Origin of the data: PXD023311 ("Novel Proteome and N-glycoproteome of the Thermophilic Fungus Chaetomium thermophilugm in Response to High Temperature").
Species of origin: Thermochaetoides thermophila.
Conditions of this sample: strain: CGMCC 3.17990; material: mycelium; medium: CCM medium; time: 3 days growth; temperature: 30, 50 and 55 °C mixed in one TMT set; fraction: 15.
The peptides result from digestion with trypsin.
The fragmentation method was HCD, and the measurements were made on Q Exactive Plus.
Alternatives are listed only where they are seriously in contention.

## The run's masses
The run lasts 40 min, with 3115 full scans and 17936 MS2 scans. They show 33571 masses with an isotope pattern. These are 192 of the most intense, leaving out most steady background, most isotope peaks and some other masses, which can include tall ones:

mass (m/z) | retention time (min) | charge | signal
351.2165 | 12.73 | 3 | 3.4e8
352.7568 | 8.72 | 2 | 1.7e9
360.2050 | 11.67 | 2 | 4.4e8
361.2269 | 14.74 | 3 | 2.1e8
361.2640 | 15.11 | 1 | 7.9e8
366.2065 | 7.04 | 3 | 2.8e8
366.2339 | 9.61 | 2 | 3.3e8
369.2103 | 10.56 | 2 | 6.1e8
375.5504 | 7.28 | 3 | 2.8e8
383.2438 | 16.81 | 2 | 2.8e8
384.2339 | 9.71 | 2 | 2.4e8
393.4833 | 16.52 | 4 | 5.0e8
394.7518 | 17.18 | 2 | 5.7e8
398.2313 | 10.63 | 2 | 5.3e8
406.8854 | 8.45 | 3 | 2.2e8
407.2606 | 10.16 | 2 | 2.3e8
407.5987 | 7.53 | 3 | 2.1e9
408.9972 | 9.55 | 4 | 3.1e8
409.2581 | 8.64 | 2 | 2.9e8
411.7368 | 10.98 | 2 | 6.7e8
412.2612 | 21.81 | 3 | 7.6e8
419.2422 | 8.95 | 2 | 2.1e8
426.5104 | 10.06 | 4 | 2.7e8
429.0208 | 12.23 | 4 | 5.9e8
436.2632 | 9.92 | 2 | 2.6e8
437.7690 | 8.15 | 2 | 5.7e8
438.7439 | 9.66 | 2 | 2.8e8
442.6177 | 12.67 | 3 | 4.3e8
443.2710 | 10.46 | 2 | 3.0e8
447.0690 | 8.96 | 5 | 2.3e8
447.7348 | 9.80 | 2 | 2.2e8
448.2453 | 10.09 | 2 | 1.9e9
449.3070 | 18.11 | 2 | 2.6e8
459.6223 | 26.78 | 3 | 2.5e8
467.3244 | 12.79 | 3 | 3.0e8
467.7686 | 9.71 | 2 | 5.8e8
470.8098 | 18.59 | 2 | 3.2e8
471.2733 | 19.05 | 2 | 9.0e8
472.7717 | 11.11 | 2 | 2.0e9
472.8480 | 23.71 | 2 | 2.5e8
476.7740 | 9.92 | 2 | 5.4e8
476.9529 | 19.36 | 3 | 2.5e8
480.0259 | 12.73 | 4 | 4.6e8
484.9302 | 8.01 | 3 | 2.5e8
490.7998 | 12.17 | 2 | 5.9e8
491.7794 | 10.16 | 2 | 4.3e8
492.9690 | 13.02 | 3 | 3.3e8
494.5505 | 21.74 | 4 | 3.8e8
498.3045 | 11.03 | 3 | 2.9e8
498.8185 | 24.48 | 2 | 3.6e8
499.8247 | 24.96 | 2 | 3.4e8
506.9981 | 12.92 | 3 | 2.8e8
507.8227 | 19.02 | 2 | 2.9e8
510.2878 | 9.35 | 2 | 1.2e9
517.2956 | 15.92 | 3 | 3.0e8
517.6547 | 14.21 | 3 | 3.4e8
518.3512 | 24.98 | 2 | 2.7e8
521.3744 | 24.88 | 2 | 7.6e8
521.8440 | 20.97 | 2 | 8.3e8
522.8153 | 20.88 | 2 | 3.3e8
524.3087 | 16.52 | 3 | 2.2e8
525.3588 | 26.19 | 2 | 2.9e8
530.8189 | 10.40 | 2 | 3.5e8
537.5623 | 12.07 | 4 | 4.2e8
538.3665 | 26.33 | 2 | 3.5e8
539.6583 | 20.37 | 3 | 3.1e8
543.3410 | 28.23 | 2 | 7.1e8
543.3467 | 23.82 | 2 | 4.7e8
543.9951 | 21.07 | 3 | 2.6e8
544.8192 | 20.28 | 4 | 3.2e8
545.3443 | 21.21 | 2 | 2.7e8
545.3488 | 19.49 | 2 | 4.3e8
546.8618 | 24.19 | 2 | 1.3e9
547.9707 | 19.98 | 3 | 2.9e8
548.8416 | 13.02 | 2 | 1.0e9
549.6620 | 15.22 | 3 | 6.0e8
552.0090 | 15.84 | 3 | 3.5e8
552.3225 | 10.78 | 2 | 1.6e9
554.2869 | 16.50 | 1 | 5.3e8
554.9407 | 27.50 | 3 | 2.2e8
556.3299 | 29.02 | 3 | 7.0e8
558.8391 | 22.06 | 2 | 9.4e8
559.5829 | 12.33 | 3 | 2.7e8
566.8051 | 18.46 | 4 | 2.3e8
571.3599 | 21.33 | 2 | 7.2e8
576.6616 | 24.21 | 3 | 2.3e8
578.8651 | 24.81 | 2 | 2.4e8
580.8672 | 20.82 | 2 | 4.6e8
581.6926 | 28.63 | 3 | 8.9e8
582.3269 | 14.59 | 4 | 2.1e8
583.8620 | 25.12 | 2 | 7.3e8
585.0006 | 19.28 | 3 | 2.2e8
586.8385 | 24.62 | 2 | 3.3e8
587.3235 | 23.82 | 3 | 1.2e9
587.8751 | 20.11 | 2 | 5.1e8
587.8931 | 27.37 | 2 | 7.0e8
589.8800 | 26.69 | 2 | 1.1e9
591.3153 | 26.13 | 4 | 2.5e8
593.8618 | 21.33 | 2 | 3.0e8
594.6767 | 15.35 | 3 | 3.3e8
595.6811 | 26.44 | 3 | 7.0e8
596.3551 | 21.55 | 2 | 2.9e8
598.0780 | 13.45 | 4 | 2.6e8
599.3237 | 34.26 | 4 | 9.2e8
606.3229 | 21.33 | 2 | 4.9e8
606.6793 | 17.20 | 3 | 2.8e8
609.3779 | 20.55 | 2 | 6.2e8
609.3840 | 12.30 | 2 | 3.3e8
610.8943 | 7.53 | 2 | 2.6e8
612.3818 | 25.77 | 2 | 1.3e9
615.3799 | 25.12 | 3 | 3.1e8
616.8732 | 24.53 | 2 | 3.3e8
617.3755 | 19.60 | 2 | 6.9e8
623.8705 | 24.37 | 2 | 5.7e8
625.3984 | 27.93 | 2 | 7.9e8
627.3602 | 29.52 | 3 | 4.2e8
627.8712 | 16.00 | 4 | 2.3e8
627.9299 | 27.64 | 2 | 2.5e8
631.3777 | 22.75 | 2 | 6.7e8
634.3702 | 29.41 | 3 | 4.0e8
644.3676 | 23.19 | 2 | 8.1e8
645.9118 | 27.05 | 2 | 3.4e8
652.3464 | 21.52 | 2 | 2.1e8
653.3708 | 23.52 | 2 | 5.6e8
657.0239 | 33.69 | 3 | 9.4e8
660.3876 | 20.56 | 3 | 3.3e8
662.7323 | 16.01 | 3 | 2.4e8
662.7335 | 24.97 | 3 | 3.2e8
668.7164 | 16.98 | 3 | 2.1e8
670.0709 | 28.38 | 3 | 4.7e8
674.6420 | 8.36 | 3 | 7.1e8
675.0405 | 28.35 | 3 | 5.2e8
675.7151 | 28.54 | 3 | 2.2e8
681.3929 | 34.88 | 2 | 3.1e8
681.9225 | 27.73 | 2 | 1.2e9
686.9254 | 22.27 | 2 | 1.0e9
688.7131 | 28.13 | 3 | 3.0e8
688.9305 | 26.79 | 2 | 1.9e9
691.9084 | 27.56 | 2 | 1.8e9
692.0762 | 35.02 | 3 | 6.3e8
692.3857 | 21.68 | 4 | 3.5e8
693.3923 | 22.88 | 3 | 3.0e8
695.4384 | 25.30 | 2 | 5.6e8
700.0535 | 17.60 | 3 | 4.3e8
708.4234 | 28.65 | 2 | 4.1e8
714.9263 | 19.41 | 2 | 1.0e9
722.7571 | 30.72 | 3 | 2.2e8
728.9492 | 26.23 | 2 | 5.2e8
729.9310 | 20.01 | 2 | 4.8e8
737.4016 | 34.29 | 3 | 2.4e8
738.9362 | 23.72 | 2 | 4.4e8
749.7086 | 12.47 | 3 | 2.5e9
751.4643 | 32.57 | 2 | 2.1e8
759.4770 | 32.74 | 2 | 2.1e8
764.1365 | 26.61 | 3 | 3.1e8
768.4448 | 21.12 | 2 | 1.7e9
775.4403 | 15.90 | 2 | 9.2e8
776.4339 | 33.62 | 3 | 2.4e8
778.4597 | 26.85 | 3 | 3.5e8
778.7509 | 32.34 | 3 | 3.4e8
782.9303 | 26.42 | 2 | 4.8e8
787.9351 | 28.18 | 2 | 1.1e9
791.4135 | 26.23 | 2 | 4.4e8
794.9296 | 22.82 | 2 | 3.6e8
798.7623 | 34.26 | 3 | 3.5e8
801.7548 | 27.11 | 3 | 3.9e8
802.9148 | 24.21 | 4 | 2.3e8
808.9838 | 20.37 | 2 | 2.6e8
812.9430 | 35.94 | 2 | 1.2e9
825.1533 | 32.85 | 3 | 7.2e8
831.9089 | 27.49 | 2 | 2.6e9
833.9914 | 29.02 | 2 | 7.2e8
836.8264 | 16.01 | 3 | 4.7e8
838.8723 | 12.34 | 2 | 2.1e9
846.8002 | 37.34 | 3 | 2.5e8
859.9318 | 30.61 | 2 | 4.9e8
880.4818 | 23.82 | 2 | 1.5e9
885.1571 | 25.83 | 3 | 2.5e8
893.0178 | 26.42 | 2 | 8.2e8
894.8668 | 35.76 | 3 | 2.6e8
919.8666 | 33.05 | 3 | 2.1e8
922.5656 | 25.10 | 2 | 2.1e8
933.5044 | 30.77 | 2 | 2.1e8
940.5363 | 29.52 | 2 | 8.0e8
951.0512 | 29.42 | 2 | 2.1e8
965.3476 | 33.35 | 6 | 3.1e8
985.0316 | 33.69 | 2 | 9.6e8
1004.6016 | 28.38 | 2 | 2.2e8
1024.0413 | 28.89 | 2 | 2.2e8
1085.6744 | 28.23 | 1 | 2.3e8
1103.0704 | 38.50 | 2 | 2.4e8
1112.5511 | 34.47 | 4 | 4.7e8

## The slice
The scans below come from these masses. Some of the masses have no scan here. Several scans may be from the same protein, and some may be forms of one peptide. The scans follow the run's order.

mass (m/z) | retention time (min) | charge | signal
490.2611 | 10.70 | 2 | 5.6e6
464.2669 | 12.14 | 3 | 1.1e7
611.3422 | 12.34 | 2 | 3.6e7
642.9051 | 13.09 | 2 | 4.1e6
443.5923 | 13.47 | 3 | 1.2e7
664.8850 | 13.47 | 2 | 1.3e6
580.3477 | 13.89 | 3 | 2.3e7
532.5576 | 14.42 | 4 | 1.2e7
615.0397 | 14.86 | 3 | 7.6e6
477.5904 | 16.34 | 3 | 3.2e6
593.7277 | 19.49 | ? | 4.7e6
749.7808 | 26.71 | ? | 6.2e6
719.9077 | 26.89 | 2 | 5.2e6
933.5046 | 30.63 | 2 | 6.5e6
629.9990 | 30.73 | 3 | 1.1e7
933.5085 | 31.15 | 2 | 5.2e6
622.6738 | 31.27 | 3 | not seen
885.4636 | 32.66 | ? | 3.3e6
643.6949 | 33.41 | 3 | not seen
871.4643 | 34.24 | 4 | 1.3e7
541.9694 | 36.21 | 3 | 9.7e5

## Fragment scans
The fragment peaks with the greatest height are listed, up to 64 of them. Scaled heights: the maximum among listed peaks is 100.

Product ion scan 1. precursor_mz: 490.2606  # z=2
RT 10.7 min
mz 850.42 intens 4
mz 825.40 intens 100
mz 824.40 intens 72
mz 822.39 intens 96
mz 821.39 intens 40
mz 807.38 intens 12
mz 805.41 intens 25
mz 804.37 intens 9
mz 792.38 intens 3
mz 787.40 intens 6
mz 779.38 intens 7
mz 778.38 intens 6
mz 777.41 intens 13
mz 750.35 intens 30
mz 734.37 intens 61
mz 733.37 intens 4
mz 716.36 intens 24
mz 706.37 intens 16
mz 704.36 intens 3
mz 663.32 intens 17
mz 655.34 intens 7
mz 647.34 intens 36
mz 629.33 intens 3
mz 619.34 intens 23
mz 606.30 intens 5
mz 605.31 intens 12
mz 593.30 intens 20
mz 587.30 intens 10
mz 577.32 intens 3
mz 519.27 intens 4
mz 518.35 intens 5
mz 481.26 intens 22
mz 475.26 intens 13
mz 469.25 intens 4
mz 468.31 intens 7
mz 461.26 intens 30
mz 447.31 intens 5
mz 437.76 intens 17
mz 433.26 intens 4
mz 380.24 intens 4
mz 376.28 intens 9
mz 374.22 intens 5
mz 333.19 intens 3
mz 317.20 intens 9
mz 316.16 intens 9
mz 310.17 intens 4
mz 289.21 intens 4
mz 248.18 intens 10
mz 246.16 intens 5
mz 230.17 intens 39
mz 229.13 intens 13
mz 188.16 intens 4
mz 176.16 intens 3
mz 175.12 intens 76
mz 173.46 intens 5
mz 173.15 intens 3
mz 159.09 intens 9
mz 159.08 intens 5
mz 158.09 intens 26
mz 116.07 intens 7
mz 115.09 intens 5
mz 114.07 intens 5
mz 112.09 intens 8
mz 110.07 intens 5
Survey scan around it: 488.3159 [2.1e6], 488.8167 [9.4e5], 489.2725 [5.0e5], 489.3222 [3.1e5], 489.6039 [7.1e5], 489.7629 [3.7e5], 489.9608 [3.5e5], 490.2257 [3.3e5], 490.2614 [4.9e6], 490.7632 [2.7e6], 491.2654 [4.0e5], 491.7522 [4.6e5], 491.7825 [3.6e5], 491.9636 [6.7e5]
Fragment assignments: imm(R-NH3) 112.09; y1-NH3 158.09; imm(W) 159.09; y1 175.12; y2-NH3 229.13; tag ion 230.17; y2 246.16; a1 289.21; y3-NH3 316.16; b1 317.20; y3 333.19; b2 374.22; a3 433.26; b3 461.26; parent-H2O 2+ 481.26; y4 519.27; y5 606.30; a4 619.34; b4-H2O 629.33; b4 647.34; y6 663.32; a5 706.37; b5-H2O 716.36; b5 734.37; a6 777.41; b6-H2O 787.40; b6 805.41
Sequences that fit:
1. (tmt)-SGSWSAR [99%]

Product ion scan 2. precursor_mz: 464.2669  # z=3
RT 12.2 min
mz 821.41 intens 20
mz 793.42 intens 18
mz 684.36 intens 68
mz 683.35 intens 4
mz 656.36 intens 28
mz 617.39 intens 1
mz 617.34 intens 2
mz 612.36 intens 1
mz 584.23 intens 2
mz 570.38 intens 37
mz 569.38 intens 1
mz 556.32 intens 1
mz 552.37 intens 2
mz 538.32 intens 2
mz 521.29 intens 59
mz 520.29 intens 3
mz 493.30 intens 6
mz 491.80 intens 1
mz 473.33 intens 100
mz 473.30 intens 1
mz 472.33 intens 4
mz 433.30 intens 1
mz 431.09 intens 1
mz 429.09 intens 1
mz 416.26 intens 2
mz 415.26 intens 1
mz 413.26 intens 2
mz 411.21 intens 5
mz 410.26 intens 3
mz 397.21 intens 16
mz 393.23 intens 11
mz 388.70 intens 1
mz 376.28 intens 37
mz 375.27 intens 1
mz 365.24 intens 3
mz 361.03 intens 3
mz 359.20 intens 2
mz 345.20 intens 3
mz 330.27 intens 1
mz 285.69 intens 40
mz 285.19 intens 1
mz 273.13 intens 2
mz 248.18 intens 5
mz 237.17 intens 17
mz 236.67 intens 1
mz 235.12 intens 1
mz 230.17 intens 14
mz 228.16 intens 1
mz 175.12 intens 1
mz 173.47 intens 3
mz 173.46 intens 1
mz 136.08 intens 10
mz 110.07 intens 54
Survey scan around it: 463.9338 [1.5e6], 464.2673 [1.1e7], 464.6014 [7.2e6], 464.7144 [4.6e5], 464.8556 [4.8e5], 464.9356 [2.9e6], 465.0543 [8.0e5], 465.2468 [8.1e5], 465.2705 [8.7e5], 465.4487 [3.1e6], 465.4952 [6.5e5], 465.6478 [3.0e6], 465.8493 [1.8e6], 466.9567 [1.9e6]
Fragment assignments: imm(H) 110.07; imm(Y) 136.08; tag ion 230.17; HP internal 235.12; y2 2+ 237.17; y3 2+ 285.69; a1 365.24; y1 376.28; b1 393.23; b4 2+ 411.21; y2 473.33; a2 493.30; b2 521.29; y3-H2O 552.37; y3 570.38; a3 656.36; b3 684.36; a4 793.42; b4 821.41
Sequences that fit:
1. (tmt)-YQYHPPK(tmt) [99%]

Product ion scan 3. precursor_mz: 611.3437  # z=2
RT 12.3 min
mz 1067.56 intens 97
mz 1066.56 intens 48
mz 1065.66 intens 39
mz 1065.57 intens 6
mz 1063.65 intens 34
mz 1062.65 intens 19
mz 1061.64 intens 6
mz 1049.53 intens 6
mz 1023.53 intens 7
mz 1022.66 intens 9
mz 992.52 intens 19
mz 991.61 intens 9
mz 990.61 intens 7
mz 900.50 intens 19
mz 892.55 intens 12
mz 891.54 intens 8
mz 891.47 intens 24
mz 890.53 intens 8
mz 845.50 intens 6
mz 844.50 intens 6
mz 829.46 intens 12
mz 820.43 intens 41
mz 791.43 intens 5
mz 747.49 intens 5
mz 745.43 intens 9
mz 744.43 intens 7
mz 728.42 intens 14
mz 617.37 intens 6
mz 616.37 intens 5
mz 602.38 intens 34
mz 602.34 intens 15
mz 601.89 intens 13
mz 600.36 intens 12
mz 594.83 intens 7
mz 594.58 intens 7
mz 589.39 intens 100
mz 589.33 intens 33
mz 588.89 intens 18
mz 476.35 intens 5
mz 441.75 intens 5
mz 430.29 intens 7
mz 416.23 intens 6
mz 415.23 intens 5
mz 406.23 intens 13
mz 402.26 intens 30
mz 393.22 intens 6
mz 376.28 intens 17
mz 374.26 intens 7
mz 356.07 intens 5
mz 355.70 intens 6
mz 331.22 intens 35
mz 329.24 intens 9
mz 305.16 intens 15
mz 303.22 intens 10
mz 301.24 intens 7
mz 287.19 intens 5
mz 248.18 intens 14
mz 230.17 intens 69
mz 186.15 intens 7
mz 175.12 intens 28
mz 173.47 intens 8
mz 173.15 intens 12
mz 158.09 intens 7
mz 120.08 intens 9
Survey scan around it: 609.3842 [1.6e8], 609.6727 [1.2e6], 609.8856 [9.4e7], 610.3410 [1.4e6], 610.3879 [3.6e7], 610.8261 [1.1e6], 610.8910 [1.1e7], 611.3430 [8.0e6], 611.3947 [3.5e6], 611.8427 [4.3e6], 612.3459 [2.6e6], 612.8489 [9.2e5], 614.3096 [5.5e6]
Fragment assignments: imm(F) 120.08; y1-NH3 158.09; y1 175.12; tag ion 230.17; a1 303.22; y2-NH3 305.16; b1 331.22; a2 374.26; y3 393.22; b2 402.26; b4 600.36; parent-H2O 2+ 602.34; b5 728.42; y7 820.43; b6 829.46; y8 891.47; b7 900.50
Sequences that fit:
1. (tmt)-TAPTQTAFR [99%]

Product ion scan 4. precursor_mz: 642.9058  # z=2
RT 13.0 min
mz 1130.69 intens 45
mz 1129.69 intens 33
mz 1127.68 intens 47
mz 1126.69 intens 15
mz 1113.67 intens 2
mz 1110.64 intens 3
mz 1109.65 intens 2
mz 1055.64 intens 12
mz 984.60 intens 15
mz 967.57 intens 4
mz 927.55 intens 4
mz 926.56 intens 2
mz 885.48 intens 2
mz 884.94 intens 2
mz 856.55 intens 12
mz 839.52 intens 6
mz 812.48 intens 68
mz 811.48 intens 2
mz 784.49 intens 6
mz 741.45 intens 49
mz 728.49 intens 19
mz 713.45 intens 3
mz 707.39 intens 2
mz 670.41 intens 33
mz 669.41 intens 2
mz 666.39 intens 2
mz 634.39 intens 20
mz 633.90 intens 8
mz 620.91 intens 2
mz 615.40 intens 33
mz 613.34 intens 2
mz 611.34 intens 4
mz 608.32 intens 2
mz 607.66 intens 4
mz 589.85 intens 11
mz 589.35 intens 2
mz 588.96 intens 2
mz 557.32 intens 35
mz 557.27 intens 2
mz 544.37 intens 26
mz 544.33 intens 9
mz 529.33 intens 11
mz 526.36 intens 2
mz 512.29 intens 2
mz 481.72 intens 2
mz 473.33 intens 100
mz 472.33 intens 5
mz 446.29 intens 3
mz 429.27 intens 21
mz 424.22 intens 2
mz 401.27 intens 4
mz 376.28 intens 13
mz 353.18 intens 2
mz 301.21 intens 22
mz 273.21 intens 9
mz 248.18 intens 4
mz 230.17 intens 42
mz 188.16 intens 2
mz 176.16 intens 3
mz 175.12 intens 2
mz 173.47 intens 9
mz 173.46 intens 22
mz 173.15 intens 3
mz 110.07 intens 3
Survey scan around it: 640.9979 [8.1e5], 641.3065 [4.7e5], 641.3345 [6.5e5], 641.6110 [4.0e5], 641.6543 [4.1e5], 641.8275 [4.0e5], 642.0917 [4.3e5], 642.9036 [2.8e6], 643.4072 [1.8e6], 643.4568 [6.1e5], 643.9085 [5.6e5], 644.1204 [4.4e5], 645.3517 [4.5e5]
Fragment assignments: tag ion 230.17; a1 273.21; b1 301.21; y1 376.28; a2 401.27; b2 429.27; y2 473.33; y3-H2O 526.36; a3 529.33; y3 544.37; b3 557.32; y4 615.40; parent-H2O 2+ 633.90; parent-NH3 2+ 634.39; b4 670.41; a5 713.45; y5 728.49; b5 741.45; a6 784.49; b6 812.48; y6-NH3 839.52; y6 856.55; y7-NH3 967.57; y7 984.60
Sequences that fit:
1. (tmt)-AQQLAAPK(tmt) [99%]

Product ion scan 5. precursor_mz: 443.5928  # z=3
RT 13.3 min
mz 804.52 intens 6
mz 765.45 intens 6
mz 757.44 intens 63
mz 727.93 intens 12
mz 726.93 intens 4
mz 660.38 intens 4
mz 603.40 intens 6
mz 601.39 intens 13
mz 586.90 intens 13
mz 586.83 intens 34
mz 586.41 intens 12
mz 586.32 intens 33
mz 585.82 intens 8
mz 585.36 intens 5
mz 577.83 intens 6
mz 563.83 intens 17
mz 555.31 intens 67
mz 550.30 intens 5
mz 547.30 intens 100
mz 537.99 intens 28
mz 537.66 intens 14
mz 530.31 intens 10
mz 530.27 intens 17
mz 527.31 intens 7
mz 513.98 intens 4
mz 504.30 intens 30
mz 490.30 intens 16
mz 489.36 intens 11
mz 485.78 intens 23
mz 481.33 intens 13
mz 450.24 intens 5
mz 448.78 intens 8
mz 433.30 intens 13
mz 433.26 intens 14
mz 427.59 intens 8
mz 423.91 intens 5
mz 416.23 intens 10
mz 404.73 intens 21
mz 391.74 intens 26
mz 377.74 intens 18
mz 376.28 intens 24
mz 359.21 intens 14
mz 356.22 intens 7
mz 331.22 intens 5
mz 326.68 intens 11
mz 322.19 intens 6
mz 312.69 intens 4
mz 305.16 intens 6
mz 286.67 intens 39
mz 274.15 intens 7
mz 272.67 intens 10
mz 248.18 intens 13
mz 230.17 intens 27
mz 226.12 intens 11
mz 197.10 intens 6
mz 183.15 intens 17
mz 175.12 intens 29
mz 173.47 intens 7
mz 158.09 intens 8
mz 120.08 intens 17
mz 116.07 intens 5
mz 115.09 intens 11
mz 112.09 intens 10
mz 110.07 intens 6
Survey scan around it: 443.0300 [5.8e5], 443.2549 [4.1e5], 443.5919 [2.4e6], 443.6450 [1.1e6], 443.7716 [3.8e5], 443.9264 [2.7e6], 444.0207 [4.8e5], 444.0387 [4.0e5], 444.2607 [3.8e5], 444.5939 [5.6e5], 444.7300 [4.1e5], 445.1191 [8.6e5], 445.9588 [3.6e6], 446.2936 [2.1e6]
Fragment assignments: imm(R-NH3) 112.09; imm(F) 120.08; y1-NH3 158.09; y1 175.12; PQ internal 226.12; tag ion 230.17; y4 2+ 274.15; b3 2+ 286.67; y2-NH3 305.16; y2 322.19; b4-NH3 2+ 326.68; a1 331.22; b1 359.21; b5 2+ 391.74; b2 416.23; y3 450.24; y8 2+ 485.78; b7 2+ 504.30; y4-NH3 530.27; y4 547.30; b3-NH3 555.31; b8 2+ 577.83; y5 660.38; y6 757.44; b5-NH3 765.45
Sequences that fit:
1. (tmt)-EGRPIPQFR [99%]

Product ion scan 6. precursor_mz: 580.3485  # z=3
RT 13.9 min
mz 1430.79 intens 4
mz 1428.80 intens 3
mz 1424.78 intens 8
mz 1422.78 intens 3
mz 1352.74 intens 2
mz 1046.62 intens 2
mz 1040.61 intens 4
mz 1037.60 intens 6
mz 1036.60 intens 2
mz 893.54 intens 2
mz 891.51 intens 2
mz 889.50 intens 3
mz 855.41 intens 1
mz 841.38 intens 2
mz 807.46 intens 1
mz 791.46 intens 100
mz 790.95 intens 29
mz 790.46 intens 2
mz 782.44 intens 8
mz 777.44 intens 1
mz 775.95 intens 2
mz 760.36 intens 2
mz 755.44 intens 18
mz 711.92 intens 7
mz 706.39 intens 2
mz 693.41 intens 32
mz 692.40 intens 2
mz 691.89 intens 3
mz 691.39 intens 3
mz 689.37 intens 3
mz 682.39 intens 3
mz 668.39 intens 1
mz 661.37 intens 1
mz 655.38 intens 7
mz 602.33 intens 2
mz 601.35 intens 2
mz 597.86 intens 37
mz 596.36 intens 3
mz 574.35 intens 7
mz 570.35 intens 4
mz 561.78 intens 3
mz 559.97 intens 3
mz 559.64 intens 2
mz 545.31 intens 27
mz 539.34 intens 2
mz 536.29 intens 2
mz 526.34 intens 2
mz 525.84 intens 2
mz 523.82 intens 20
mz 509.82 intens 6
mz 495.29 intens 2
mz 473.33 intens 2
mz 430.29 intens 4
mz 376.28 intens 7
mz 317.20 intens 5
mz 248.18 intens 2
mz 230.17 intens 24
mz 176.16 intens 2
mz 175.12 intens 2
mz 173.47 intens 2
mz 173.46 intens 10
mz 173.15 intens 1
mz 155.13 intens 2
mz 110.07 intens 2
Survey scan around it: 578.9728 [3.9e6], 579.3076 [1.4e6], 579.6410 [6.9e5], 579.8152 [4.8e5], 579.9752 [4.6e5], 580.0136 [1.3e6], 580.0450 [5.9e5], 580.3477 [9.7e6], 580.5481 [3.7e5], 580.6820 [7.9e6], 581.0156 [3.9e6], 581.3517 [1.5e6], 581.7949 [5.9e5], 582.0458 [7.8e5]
Fragment assignments: tag ion 230.17; b1 317.20; y1 376.28; b2 430.29; b6 2+ 523.82; y5 2+ 525.84; y2 539.34; b3 545.31; parent-H2O 3+ 574.35; y3 596.36; y7 2+ 597.86; b4 602.33; y8 2+ 655.38; a5 661.37; b9 2+ 682.39; b5 689.37; y4 693.41; y9 2+ 711.92; b6 1046.62
Sequences that fit:
1. (tmt)-SLDGSK(tmt)PGYK(tmt) [99%]

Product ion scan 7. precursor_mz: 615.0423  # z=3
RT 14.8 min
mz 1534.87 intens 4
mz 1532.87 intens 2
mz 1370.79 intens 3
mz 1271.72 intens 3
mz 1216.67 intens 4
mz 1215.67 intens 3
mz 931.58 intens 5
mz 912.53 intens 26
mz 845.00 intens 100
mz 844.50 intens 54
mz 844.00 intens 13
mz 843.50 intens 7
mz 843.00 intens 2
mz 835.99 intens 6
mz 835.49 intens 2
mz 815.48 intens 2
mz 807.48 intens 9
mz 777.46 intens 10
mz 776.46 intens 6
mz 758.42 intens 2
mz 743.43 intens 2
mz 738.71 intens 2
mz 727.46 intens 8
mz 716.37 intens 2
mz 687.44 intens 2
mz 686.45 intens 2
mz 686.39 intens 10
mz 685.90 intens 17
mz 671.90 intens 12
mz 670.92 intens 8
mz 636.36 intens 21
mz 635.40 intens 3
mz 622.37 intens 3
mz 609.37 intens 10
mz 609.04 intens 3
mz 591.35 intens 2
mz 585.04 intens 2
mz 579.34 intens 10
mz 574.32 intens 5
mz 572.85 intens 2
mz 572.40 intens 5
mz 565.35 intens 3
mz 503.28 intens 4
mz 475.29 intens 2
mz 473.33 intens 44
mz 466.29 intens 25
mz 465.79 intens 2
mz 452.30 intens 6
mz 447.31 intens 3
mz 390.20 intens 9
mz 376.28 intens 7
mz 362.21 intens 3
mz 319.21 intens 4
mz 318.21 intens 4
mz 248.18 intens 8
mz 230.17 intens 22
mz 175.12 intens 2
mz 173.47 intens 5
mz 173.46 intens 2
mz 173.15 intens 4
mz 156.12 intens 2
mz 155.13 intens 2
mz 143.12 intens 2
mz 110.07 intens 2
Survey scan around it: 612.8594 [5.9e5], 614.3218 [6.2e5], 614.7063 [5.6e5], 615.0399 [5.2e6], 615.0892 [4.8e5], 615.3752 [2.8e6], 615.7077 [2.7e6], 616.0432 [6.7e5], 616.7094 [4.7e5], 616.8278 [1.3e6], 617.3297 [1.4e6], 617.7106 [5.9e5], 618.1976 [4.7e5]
Fragment assignments: tag ion 230.17; a1 362.21; y1 376.28; b1 390.20; b4 2+ 466.29; y2 473.33; a2 475.29; b2 503.28; y3 572.40; b3 574.32; b6 2+ 579.34; parent-H2O 3+ 609.04; parent-NH3 3+ 609.37; y7 2+ 635.40; b7 2+ 636.36; y8 2+ 670.92; b8 2+ 685.90; y9 2+ 727.46; y5 815.48; y6 912.53; b4 931.58; b7 1271.72; b8 1370.79
Sequences that fit:
1. (tmt)-C(cam)IAK(tmt)PENVPK(tmt) [99%]

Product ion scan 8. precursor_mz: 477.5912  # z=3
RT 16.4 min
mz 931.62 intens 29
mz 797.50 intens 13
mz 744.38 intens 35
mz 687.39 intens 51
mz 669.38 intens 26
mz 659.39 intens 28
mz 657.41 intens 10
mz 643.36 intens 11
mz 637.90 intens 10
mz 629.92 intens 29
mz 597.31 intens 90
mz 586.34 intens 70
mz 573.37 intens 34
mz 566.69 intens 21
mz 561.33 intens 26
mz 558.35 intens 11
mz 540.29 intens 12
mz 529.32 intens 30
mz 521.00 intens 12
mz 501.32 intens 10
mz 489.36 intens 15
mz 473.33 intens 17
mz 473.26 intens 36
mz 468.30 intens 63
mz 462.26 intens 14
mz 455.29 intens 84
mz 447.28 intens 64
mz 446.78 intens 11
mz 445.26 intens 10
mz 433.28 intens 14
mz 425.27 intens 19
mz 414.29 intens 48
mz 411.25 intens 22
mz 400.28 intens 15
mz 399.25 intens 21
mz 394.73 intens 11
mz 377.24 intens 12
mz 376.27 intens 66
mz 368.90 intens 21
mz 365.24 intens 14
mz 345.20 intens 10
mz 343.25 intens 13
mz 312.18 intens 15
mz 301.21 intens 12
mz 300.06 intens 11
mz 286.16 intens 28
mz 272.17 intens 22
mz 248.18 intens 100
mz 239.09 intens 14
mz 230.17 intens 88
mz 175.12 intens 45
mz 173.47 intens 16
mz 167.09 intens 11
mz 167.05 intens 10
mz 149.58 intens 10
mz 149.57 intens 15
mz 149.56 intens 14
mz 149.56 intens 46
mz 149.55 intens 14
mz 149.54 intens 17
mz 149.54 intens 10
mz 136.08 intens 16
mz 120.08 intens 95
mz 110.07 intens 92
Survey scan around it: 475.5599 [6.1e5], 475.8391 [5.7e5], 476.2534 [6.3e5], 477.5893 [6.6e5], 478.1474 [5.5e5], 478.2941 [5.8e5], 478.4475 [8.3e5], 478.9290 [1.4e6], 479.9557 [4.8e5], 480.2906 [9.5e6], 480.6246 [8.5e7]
Fragment assignments: imm(H) 110.07; imm(F) 120.08; y1 175.12; tag ion 230.17; y2 312.18; b1 343.25; b2 400.28; y3 411.25; a3 501.32; b3 529.32; y4 540.29; a4 558.35; b4 586.34; y5 597.31; a5 659.39; b5-H2O 669.38; b5 687.39; y6 744.38
Sequences that fit:
1. (tmt)-LGEGTFGEVHR [99%]

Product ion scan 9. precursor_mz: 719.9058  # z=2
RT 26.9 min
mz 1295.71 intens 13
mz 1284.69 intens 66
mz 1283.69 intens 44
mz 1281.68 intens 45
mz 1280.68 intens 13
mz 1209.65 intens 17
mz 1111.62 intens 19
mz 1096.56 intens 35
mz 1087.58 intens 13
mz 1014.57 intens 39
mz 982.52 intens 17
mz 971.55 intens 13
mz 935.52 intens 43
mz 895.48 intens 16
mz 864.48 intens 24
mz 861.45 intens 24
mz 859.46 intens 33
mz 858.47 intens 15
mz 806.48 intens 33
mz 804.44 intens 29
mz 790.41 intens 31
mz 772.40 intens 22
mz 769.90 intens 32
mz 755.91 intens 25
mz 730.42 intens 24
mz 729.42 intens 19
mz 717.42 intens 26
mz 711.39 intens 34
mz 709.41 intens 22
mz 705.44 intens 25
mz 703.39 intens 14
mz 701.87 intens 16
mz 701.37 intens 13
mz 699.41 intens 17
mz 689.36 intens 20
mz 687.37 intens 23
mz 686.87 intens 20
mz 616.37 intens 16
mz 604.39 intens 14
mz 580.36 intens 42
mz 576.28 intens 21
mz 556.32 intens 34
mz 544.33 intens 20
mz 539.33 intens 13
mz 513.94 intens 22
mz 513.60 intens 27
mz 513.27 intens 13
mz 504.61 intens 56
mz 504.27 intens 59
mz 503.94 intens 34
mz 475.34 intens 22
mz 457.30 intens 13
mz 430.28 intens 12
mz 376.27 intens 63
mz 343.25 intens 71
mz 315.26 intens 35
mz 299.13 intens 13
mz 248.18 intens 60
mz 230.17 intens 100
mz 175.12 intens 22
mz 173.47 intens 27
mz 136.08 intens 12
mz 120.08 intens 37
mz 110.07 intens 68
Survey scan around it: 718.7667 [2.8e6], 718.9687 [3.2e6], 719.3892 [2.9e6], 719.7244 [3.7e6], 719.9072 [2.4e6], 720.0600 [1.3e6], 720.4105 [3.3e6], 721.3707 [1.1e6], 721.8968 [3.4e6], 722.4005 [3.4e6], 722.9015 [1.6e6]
Fragment assignments: imm(F) 120.08; tag ion 230.17; a1 315.26; b1 343.25; y1 376.27; b2 457.30; b3 544.33; y3 580.36; y4 709.41; parent-NH3 2+ 711.39; b5 859.46; y5 895.48; y6 982.52; y7 1096.56
Sequences that fit:
1. (tmt)-LNSWEGFK(tmt) [99%]

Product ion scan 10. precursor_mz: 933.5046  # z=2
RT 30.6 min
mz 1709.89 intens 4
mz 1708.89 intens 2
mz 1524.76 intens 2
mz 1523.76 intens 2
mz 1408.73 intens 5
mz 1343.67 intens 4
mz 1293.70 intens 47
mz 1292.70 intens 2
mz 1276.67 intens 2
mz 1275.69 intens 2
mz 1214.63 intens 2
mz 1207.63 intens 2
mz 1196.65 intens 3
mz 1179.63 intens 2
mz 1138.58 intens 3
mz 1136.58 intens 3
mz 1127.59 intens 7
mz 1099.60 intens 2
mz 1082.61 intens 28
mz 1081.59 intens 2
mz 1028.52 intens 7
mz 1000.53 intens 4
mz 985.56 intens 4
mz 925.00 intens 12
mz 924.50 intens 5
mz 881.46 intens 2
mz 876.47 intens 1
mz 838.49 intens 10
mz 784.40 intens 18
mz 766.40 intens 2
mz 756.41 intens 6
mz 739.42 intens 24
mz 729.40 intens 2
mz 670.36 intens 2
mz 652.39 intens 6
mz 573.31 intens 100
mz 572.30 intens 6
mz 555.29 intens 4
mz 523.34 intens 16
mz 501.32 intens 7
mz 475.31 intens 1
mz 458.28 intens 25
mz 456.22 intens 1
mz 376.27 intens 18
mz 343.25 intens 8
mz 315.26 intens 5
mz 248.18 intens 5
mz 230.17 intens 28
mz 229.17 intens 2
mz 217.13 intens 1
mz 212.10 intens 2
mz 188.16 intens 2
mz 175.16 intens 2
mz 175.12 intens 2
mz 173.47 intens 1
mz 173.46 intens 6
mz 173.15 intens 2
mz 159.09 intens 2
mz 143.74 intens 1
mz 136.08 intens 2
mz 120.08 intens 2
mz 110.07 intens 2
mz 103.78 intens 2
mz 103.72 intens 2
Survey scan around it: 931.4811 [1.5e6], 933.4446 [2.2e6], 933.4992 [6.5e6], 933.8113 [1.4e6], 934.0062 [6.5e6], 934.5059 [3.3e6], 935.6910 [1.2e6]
Fragment assignments: imm(F) 120.08; PN internal 212.10; tag ion 230.17; a1 315.26; b1 343.25; y1 376.27; PNPF internal 456.22; b2 458.28; y2 523.34; b3-H2O 555.29; b3 573.31; y3 652.39; b4 670.36; y4 739.42; a5 756.41; b5-H2O 766.40; b5 784.40; y5 838.49; b6 881.46; parent-H2O 2+ 924.50; parent-NH3 2+ 925.00; y6 985.56; a7 1000.53; b7 1028.52; y7 1082.61; a8 1099.60; b8 1127.59; y8-NH3 1179.63; y8 1196.65; b9 1214.63; y9-H2O 1275.69; y9-NH3 1276.67; y9 1293.70; b10 1343.67; y10 1408.73; y11 1523.76; y11 isotope 1524.76
Sequences that fit:
1. (tmt)-LDDPNPFVSEFK(tmt) [99%]

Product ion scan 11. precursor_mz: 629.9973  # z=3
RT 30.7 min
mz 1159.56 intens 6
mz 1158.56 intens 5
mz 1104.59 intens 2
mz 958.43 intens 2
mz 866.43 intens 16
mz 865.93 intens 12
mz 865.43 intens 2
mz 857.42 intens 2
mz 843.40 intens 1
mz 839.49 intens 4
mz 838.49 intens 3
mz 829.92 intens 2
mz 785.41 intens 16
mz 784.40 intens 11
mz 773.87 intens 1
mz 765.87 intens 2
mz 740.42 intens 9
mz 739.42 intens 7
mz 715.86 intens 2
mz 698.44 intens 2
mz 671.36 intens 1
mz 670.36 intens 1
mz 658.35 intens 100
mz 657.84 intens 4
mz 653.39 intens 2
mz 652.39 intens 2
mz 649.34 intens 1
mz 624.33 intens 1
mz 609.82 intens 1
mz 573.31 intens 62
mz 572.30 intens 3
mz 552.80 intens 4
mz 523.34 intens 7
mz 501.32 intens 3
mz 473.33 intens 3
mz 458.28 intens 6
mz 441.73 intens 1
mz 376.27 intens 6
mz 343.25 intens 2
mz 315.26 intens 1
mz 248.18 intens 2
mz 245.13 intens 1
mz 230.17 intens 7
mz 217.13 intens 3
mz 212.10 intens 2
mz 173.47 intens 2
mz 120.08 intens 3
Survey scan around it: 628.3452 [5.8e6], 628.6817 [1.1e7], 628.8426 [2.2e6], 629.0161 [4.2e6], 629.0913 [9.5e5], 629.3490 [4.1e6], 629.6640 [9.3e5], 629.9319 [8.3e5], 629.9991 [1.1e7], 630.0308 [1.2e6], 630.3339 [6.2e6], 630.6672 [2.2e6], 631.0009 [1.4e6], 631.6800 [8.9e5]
Fragment assignments: no assignments
Sequences that fit: not identified

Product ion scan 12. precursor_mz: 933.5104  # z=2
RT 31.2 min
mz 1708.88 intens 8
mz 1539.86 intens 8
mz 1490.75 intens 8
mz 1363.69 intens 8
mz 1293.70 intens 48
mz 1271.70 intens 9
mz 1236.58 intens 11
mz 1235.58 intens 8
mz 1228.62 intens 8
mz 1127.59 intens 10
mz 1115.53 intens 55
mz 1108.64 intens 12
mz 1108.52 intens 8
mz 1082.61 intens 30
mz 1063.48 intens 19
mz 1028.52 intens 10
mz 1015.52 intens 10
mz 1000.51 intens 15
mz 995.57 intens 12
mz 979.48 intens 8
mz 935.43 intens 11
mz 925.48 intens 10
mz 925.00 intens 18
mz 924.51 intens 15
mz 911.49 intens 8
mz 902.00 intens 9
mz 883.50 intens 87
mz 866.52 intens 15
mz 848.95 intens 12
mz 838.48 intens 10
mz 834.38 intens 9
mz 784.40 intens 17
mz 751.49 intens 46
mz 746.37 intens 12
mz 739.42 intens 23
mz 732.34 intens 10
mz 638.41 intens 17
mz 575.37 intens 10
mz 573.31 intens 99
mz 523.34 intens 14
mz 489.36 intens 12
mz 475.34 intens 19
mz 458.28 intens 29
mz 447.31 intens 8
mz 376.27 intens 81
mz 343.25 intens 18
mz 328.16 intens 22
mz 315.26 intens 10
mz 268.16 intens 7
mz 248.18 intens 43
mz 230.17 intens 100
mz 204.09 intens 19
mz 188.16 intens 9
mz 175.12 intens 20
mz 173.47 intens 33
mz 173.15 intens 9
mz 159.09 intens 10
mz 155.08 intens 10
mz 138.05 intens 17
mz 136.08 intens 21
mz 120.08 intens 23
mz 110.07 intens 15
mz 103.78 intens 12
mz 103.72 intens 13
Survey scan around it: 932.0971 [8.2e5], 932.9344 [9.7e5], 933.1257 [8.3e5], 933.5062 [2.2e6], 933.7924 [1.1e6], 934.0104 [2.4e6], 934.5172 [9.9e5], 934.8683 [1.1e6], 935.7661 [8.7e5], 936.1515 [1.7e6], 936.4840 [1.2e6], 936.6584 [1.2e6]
Same precursor as scan 10. Recurring here: scan 10's b7, b8, y1, y2, y4, y5, y7 and y9.
Fragment assignments: imm(F) 120.08; tag ion 230.17; a1 315.26; b1 343.25; y1 376.27; b2 458.28; y2 523.34; b3 573.31; y4 739.42; b5 784.40; y5 838.48; parent-NH3 2+ 925.00; b7 1028.52; y7 1082.61; b8 1127.59; y9 1293.70
Sequences that fit:
1. (tmt)-LDDPNPFVSEFK(tmt) [90%]

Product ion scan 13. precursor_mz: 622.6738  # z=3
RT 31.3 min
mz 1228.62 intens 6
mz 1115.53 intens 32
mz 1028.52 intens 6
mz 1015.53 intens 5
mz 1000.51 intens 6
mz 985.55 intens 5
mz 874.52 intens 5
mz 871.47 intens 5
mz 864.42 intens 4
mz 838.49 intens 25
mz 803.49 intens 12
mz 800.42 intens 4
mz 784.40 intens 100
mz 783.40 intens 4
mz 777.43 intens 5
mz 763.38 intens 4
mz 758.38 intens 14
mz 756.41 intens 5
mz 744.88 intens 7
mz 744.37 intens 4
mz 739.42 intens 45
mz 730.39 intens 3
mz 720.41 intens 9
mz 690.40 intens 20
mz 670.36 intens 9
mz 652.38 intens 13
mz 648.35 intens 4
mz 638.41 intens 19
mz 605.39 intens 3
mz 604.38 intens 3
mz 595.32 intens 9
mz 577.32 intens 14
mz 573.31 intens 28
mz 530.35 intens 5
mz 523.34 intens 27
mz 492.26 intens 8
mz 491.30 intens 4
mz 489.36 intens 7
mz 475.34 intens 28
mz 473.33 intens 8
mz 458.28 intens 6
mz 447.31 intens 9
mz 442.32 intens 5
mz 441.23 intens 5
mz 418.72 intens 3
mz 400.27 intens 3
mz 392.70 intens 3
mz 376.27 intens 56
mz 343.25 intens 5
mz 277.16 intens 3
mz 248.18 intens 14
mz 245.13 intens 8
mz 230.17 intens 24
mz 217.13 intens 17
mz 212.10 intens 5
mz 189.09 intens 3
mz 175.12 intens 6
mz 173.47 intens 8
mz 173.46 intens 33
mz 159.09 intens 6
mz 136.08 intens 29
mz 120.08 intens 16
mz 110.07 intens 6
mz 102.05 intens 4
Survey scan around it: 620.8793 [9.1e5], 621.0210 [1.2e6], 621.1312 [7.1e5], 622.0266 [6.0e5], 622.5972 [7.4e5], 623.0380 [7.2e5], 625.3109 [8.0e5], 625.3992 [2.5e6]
Same neutral mass as scan 10, at another charge. The peaks in common include scan 10's b5, b7, y1, y2, y3, y4, y5 and y6.
Fragment assignments: imm(E) 102.05; imm(F) 120.08; PN internal 212.10; PF-CO internal 217.13; tag ion 230.17; PF internal 245.13; b1 343.25; y1 376.27; b2 458.28; y2 523.34; b3 573.31; y3 652.38; b4 670.36; y4 739.42; a5 756.41; b5 784.40; y5 838.49; y6 985.55; b7 1028.52
Sequences that fit:
1. (tmt)-LDDPNPFVSEFK(tmt) [99%]

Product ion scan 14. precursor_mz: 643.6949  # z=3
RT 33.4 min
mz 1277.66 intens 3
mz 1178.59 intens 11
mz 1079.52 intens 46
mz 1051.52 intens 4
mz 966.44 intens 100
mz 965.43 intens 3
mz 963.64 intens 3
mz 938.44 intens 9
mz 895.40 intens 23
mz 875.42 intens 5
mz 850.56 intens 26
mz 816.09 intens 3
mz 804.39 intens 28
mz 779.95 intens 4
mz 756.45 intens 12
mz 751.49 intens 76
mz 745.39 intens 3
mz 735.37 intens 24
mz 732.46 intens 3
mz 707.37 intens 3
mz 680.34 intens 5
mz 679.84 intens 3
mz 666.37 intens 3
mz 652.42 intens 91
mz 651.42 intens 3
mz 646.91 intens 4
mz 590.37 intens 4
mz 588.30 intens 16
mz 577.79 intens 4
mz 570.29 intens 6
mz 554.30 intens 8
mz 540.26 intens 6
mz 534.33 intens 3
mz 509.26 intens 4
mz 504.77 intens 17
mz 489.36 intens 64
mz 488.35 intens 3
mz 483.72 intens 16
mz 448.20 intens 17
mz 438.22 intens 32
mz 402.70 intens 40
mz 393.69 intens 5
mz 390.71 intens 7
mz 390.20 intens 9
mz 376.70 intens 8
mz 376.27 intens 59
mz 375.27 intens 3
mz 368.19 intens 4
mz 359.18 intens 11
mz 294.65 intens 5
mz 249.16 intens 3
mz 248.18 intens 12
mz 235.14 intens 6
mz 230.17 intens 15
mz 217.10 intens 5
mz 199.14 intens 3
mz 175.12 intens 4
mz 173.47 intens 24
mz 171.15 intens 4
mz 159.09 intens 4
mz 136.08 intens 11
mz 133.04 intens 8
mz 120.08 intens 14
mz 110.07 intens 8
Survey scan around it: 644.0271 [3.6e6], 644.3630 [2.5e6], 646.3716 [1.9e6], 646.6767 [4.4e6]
Fragment assignments: imm(F) 120.08; imm(C(cam)) 133.04; imm(Y) 136.08; VV-CO internal 171.15; VV internal 199.14; tag ion 230.17; y1 376.27; b1 390.20; y2 489.36; b3-H2O 570.29; b3 588.30; y3 652.42; a4 707.37; b4 735.37; y4 751.49; y5 850.56; b5 895.40; a6 938.44; y6 963.64; b6 966.44; a7 1051.52; b7 1079.52; b8 1178.59; b9 1277.66
Sequences that fit:
1. (tmt)-C(cam)PTFC(cam)ALVVYIK(tmt) [99%]

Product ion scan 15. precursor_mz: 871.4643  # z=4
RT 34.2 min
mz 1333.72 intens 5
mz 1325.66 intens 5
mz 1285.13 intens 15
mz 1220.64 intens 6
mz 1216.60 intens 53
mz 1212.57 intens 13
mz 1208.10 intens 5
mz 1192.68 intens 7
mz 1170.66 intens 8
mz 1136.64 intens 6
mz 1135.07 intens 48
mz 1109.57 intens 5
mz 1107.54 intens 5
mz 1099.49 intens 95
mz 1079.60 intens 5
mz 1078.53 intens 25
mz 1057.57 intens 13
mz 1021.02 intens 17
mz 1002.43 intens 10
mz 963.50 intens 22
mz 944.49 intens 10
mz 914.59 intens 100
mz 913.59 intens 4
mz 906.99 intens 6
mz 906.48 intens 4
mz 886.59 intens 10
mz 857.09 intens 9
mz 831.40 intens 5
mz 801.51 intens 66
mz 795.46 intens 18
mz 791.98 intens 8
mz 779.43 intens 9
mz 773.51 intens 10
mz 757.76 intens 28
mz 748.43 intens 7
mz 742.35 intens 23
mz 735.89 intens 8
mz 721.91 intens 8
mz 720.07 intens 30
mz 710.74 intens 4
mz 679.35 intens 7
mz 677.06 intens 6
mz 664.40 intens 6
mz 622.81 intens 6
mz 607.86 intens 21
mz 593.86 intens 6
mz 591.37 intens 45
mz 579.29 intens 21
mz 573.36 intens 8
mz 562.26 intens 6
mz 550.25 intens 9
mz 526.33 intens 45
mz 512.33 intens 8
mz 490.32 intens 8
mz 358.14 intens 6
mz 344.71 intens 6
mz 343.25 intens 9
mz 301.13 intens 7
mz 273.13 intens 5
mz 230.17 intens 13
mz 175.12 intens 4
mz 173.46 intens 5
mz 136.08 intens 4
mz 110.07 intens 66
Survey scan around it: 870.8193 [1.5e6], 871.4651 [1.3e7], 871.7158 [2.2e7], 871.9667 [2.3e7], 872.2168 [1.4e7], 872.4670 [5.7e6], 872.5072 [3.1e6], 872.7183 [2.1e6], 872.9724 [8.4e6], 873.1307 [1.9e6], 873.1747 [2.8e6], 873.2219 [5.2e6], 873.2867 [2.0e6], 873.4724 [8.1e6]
Fragment assignments: imm(H) 110.07; imm(Y) 136.08; y1 175.12; tag ion 230.17; HY-CO internal 273.13; HY internal 301.13; b1 343.25; PME internal 358.14; b2 490.32; b7 2+ 526.33; y9 2+ 550.25; y5-NH3 562.26; b3-H2O 573.36; y5 579.29; b3 591.37; b8 2+ 607.86; b9 2+ 664.40; b13 3+ 677.06; b14 3+ 720.07; b10 2+ 721.91; y6 742.35; b15 3+ 757.76; a5 773.51; b11 2+ 779.43; b16 3+ 795.46; b5 801.51; y19 3+ 857.09; a6 886.59; y13 2+ 906.48; b6 914.59; y14 2+ 963.50; y8 1002.43; y15 2+ 1021.02; y16 2+ 1078.53; b14 2+ 1079.60; y9 1099.49; y17 2+ 1135.07; b16 2+ 1192.68; y18-NH3 2+ 1208.10; y10 1212.57; y18 2+ 1216.60; y19 2+ 1285.13; y11 1325.66
Sequences that fit:
1. (tmt)-IFTPLLHYLDDNK(tmt)EIIPMEYPYGSR [99%]

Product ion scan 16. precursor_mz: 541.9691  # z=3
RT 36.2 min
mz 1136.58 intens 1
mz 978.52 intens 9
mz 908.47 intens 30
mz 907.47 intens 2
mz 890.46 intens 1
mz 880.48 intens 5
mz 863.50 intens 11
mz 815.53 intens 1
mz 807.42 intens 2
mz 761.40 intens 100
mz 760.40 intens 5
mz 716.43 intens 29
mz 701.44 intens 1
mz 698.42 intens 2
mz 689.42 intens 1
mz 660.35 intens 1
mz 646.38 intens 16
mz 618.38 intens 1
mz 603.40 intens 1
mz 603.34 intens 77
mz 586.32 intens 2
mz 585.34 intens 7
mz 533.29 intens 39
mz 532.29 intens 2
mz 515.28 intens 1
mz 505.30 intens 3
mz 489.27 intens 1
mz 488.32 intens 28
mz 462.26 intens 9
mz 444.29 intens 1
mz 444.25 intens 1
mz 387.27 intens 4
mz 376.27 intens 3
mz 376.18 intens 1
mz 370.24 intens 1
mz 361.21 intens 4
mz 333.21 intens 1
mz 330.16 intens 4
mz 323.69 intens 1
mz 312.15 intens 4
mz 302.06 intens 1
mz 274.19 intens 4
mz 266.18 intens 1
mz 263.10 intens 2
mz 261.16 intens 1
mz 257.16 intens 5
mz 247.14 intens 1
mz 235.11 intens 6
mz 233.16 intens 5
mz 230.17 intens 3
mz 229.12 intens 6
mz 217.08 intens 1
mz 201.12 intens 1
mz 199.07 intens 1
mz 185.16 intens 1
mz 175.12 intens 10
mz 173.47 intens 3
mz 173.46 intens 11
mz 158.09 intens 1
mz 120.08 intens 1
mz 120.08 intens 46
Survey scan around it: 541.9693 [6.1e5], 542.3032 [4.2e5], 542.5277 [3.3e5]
Fragment assignments: imm(F) 120.08; y1-NH3 158.09; y1 175.12; DT-H2O internal 199.07; LD-CO internal 201.12; DT internal 217.08; LD internal 229.12; tag ion 230.17; FI-CO internal 233.16; DF-CO internal 235.11; y2-NH3 257.16; FI internal 261.16; DF internal 263.10; y2 274.19; IDT-H2O internal 312.15; IDT internal 330.16; a1 333.21; b1 361.21; y3-NH3 370.24; LDF internal 376.18; y3 387.27; b2-H2O 444.25; b2 462.26; y4 488.32; LDFI internal 489.27; a3 505.30; b3-H2O 515.28; b3 533.29; y5-H2O 585.34; y5-NH3 586.32; y5 603.34; a4 618.38; b4 646.38; y6-H2O 698.42; y6 716.43; b5 761.40; y7 863.50; a6 880.48; b6-H2O 890.46; b6 908.47; y8 978.52; b8 1136.58
Sequences that fit:
1. (tmt)-MTALDFIDTIVR [99%]

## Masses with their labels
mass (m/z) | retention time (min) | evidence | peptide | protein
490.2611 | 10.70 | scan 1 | (tmt)-SGSWSAR | Autophagy-related protein 6 (G0SBT1)
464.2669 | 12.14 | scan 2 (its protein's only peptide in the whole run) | (tmt)-YQYHPPK(tmt) | Mitochondrial ribosomal protein l7-like protein (G0SE17) (rests on one peptide)
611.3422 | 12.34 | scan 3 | (tmt)-TAPTQTAFR | Elongation factor 3 (G0S468)
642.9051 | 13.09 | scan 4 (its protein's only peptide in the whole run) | (tmt)-AQQLAAPK(tmt) | Ubiquitin-like modifier HUB1 (G0RYF5) (rests on one peptide)
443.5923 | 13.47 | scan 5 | (tmt)-EGRPIPQFR | Autophagy-related protein 6 (G0SBT1)
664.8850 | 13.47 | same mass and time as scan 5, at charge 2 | (tmt)-EGRPIPQFR | Autophagy-related protein 6 (G0SBT1)
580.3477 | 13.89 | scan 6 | (tmt)-SLDGSK(tmt)PGYK(tmt) | Glucose-6-phosphate 1-dehydrogenase (G0SCL4)
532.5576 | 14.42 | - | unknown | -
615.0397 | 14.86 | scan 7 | (tmt)-C(cam)IAK(tmt)PENVPK(tmt) | Elongation factor 3 (G0S468)
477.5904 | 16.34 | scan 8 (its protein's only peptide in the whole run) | (tmt)-LGEGTFGEVHR | Serine/threonine-protein kinase BUR1 (G0S7H0) (rests on one peptide)
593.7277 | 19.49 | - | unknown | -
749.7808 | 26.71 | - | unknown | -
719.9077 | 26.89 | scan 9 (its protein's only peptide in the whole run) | (tmt)-LNSWEGFK(tmt) | CTHT_0020930_2 (rests on one peptide)
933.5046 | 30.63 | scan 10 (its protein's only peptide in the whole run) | (tmt)-LDDPNPFVSEFK(tmt) | Alternative oxidase (G0S4L5) (rests on one peptide)
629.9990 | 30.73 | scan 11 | unknown | -
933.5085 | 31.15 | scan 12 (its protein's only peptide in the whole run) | (tmt)-LDDPNPFVSEFK(tmt) | Alternative oxidase (G0S4L5) (rests on one peptide)
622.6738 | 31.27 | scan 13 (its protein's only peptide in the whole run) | (tmt)-LDDPNPFVSEFK(tmt) | Alternative oxidase (G0S4L5) (rests on one peptide)
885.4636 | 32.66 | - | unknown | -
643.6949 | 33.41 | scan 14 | (tmt)-C(cam)PTFC(cam)ALVVYIK(tmt) | Glucose-6-phosphate 1-dehydrogenase (G0SCL4)
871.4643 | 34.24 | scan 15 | (tmt)-IFTPLLHYLDDNK(tmt)EIIPMEYPYGSR | Glucose-6-phosphate 1-dehydrogenase (G0SCL4)
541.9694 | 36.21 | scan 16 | (tmt)-MTALDFIDTIVR | Elongation factor 3 (G0S468)

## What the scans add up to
- Scans 1 and 5: 2 peptides of Autophagy-related protein 6 (CTHT_0054680, G0SBT1, Chaetomium thermophilum). These scans cover residues 149-155 and 220-228 of its 328 residues.
- Scans 3, 7 and 16: 3 peptides of Elongation factor 3 (CTHT_0030910, G0S468, Chaetomium thermophilum). These scans cover residues 160-180 and 229-238 of its 1062 residues.
- Scans 6, 14 and 15: 3 peptides of Glucose-6-phosphate 1-dehydrogenase (CTHT_0057650, G0SCL4, Chaetomium thermophilum). These scans cover residues 298-307, 318-329 and 447-471 of its 576 residues.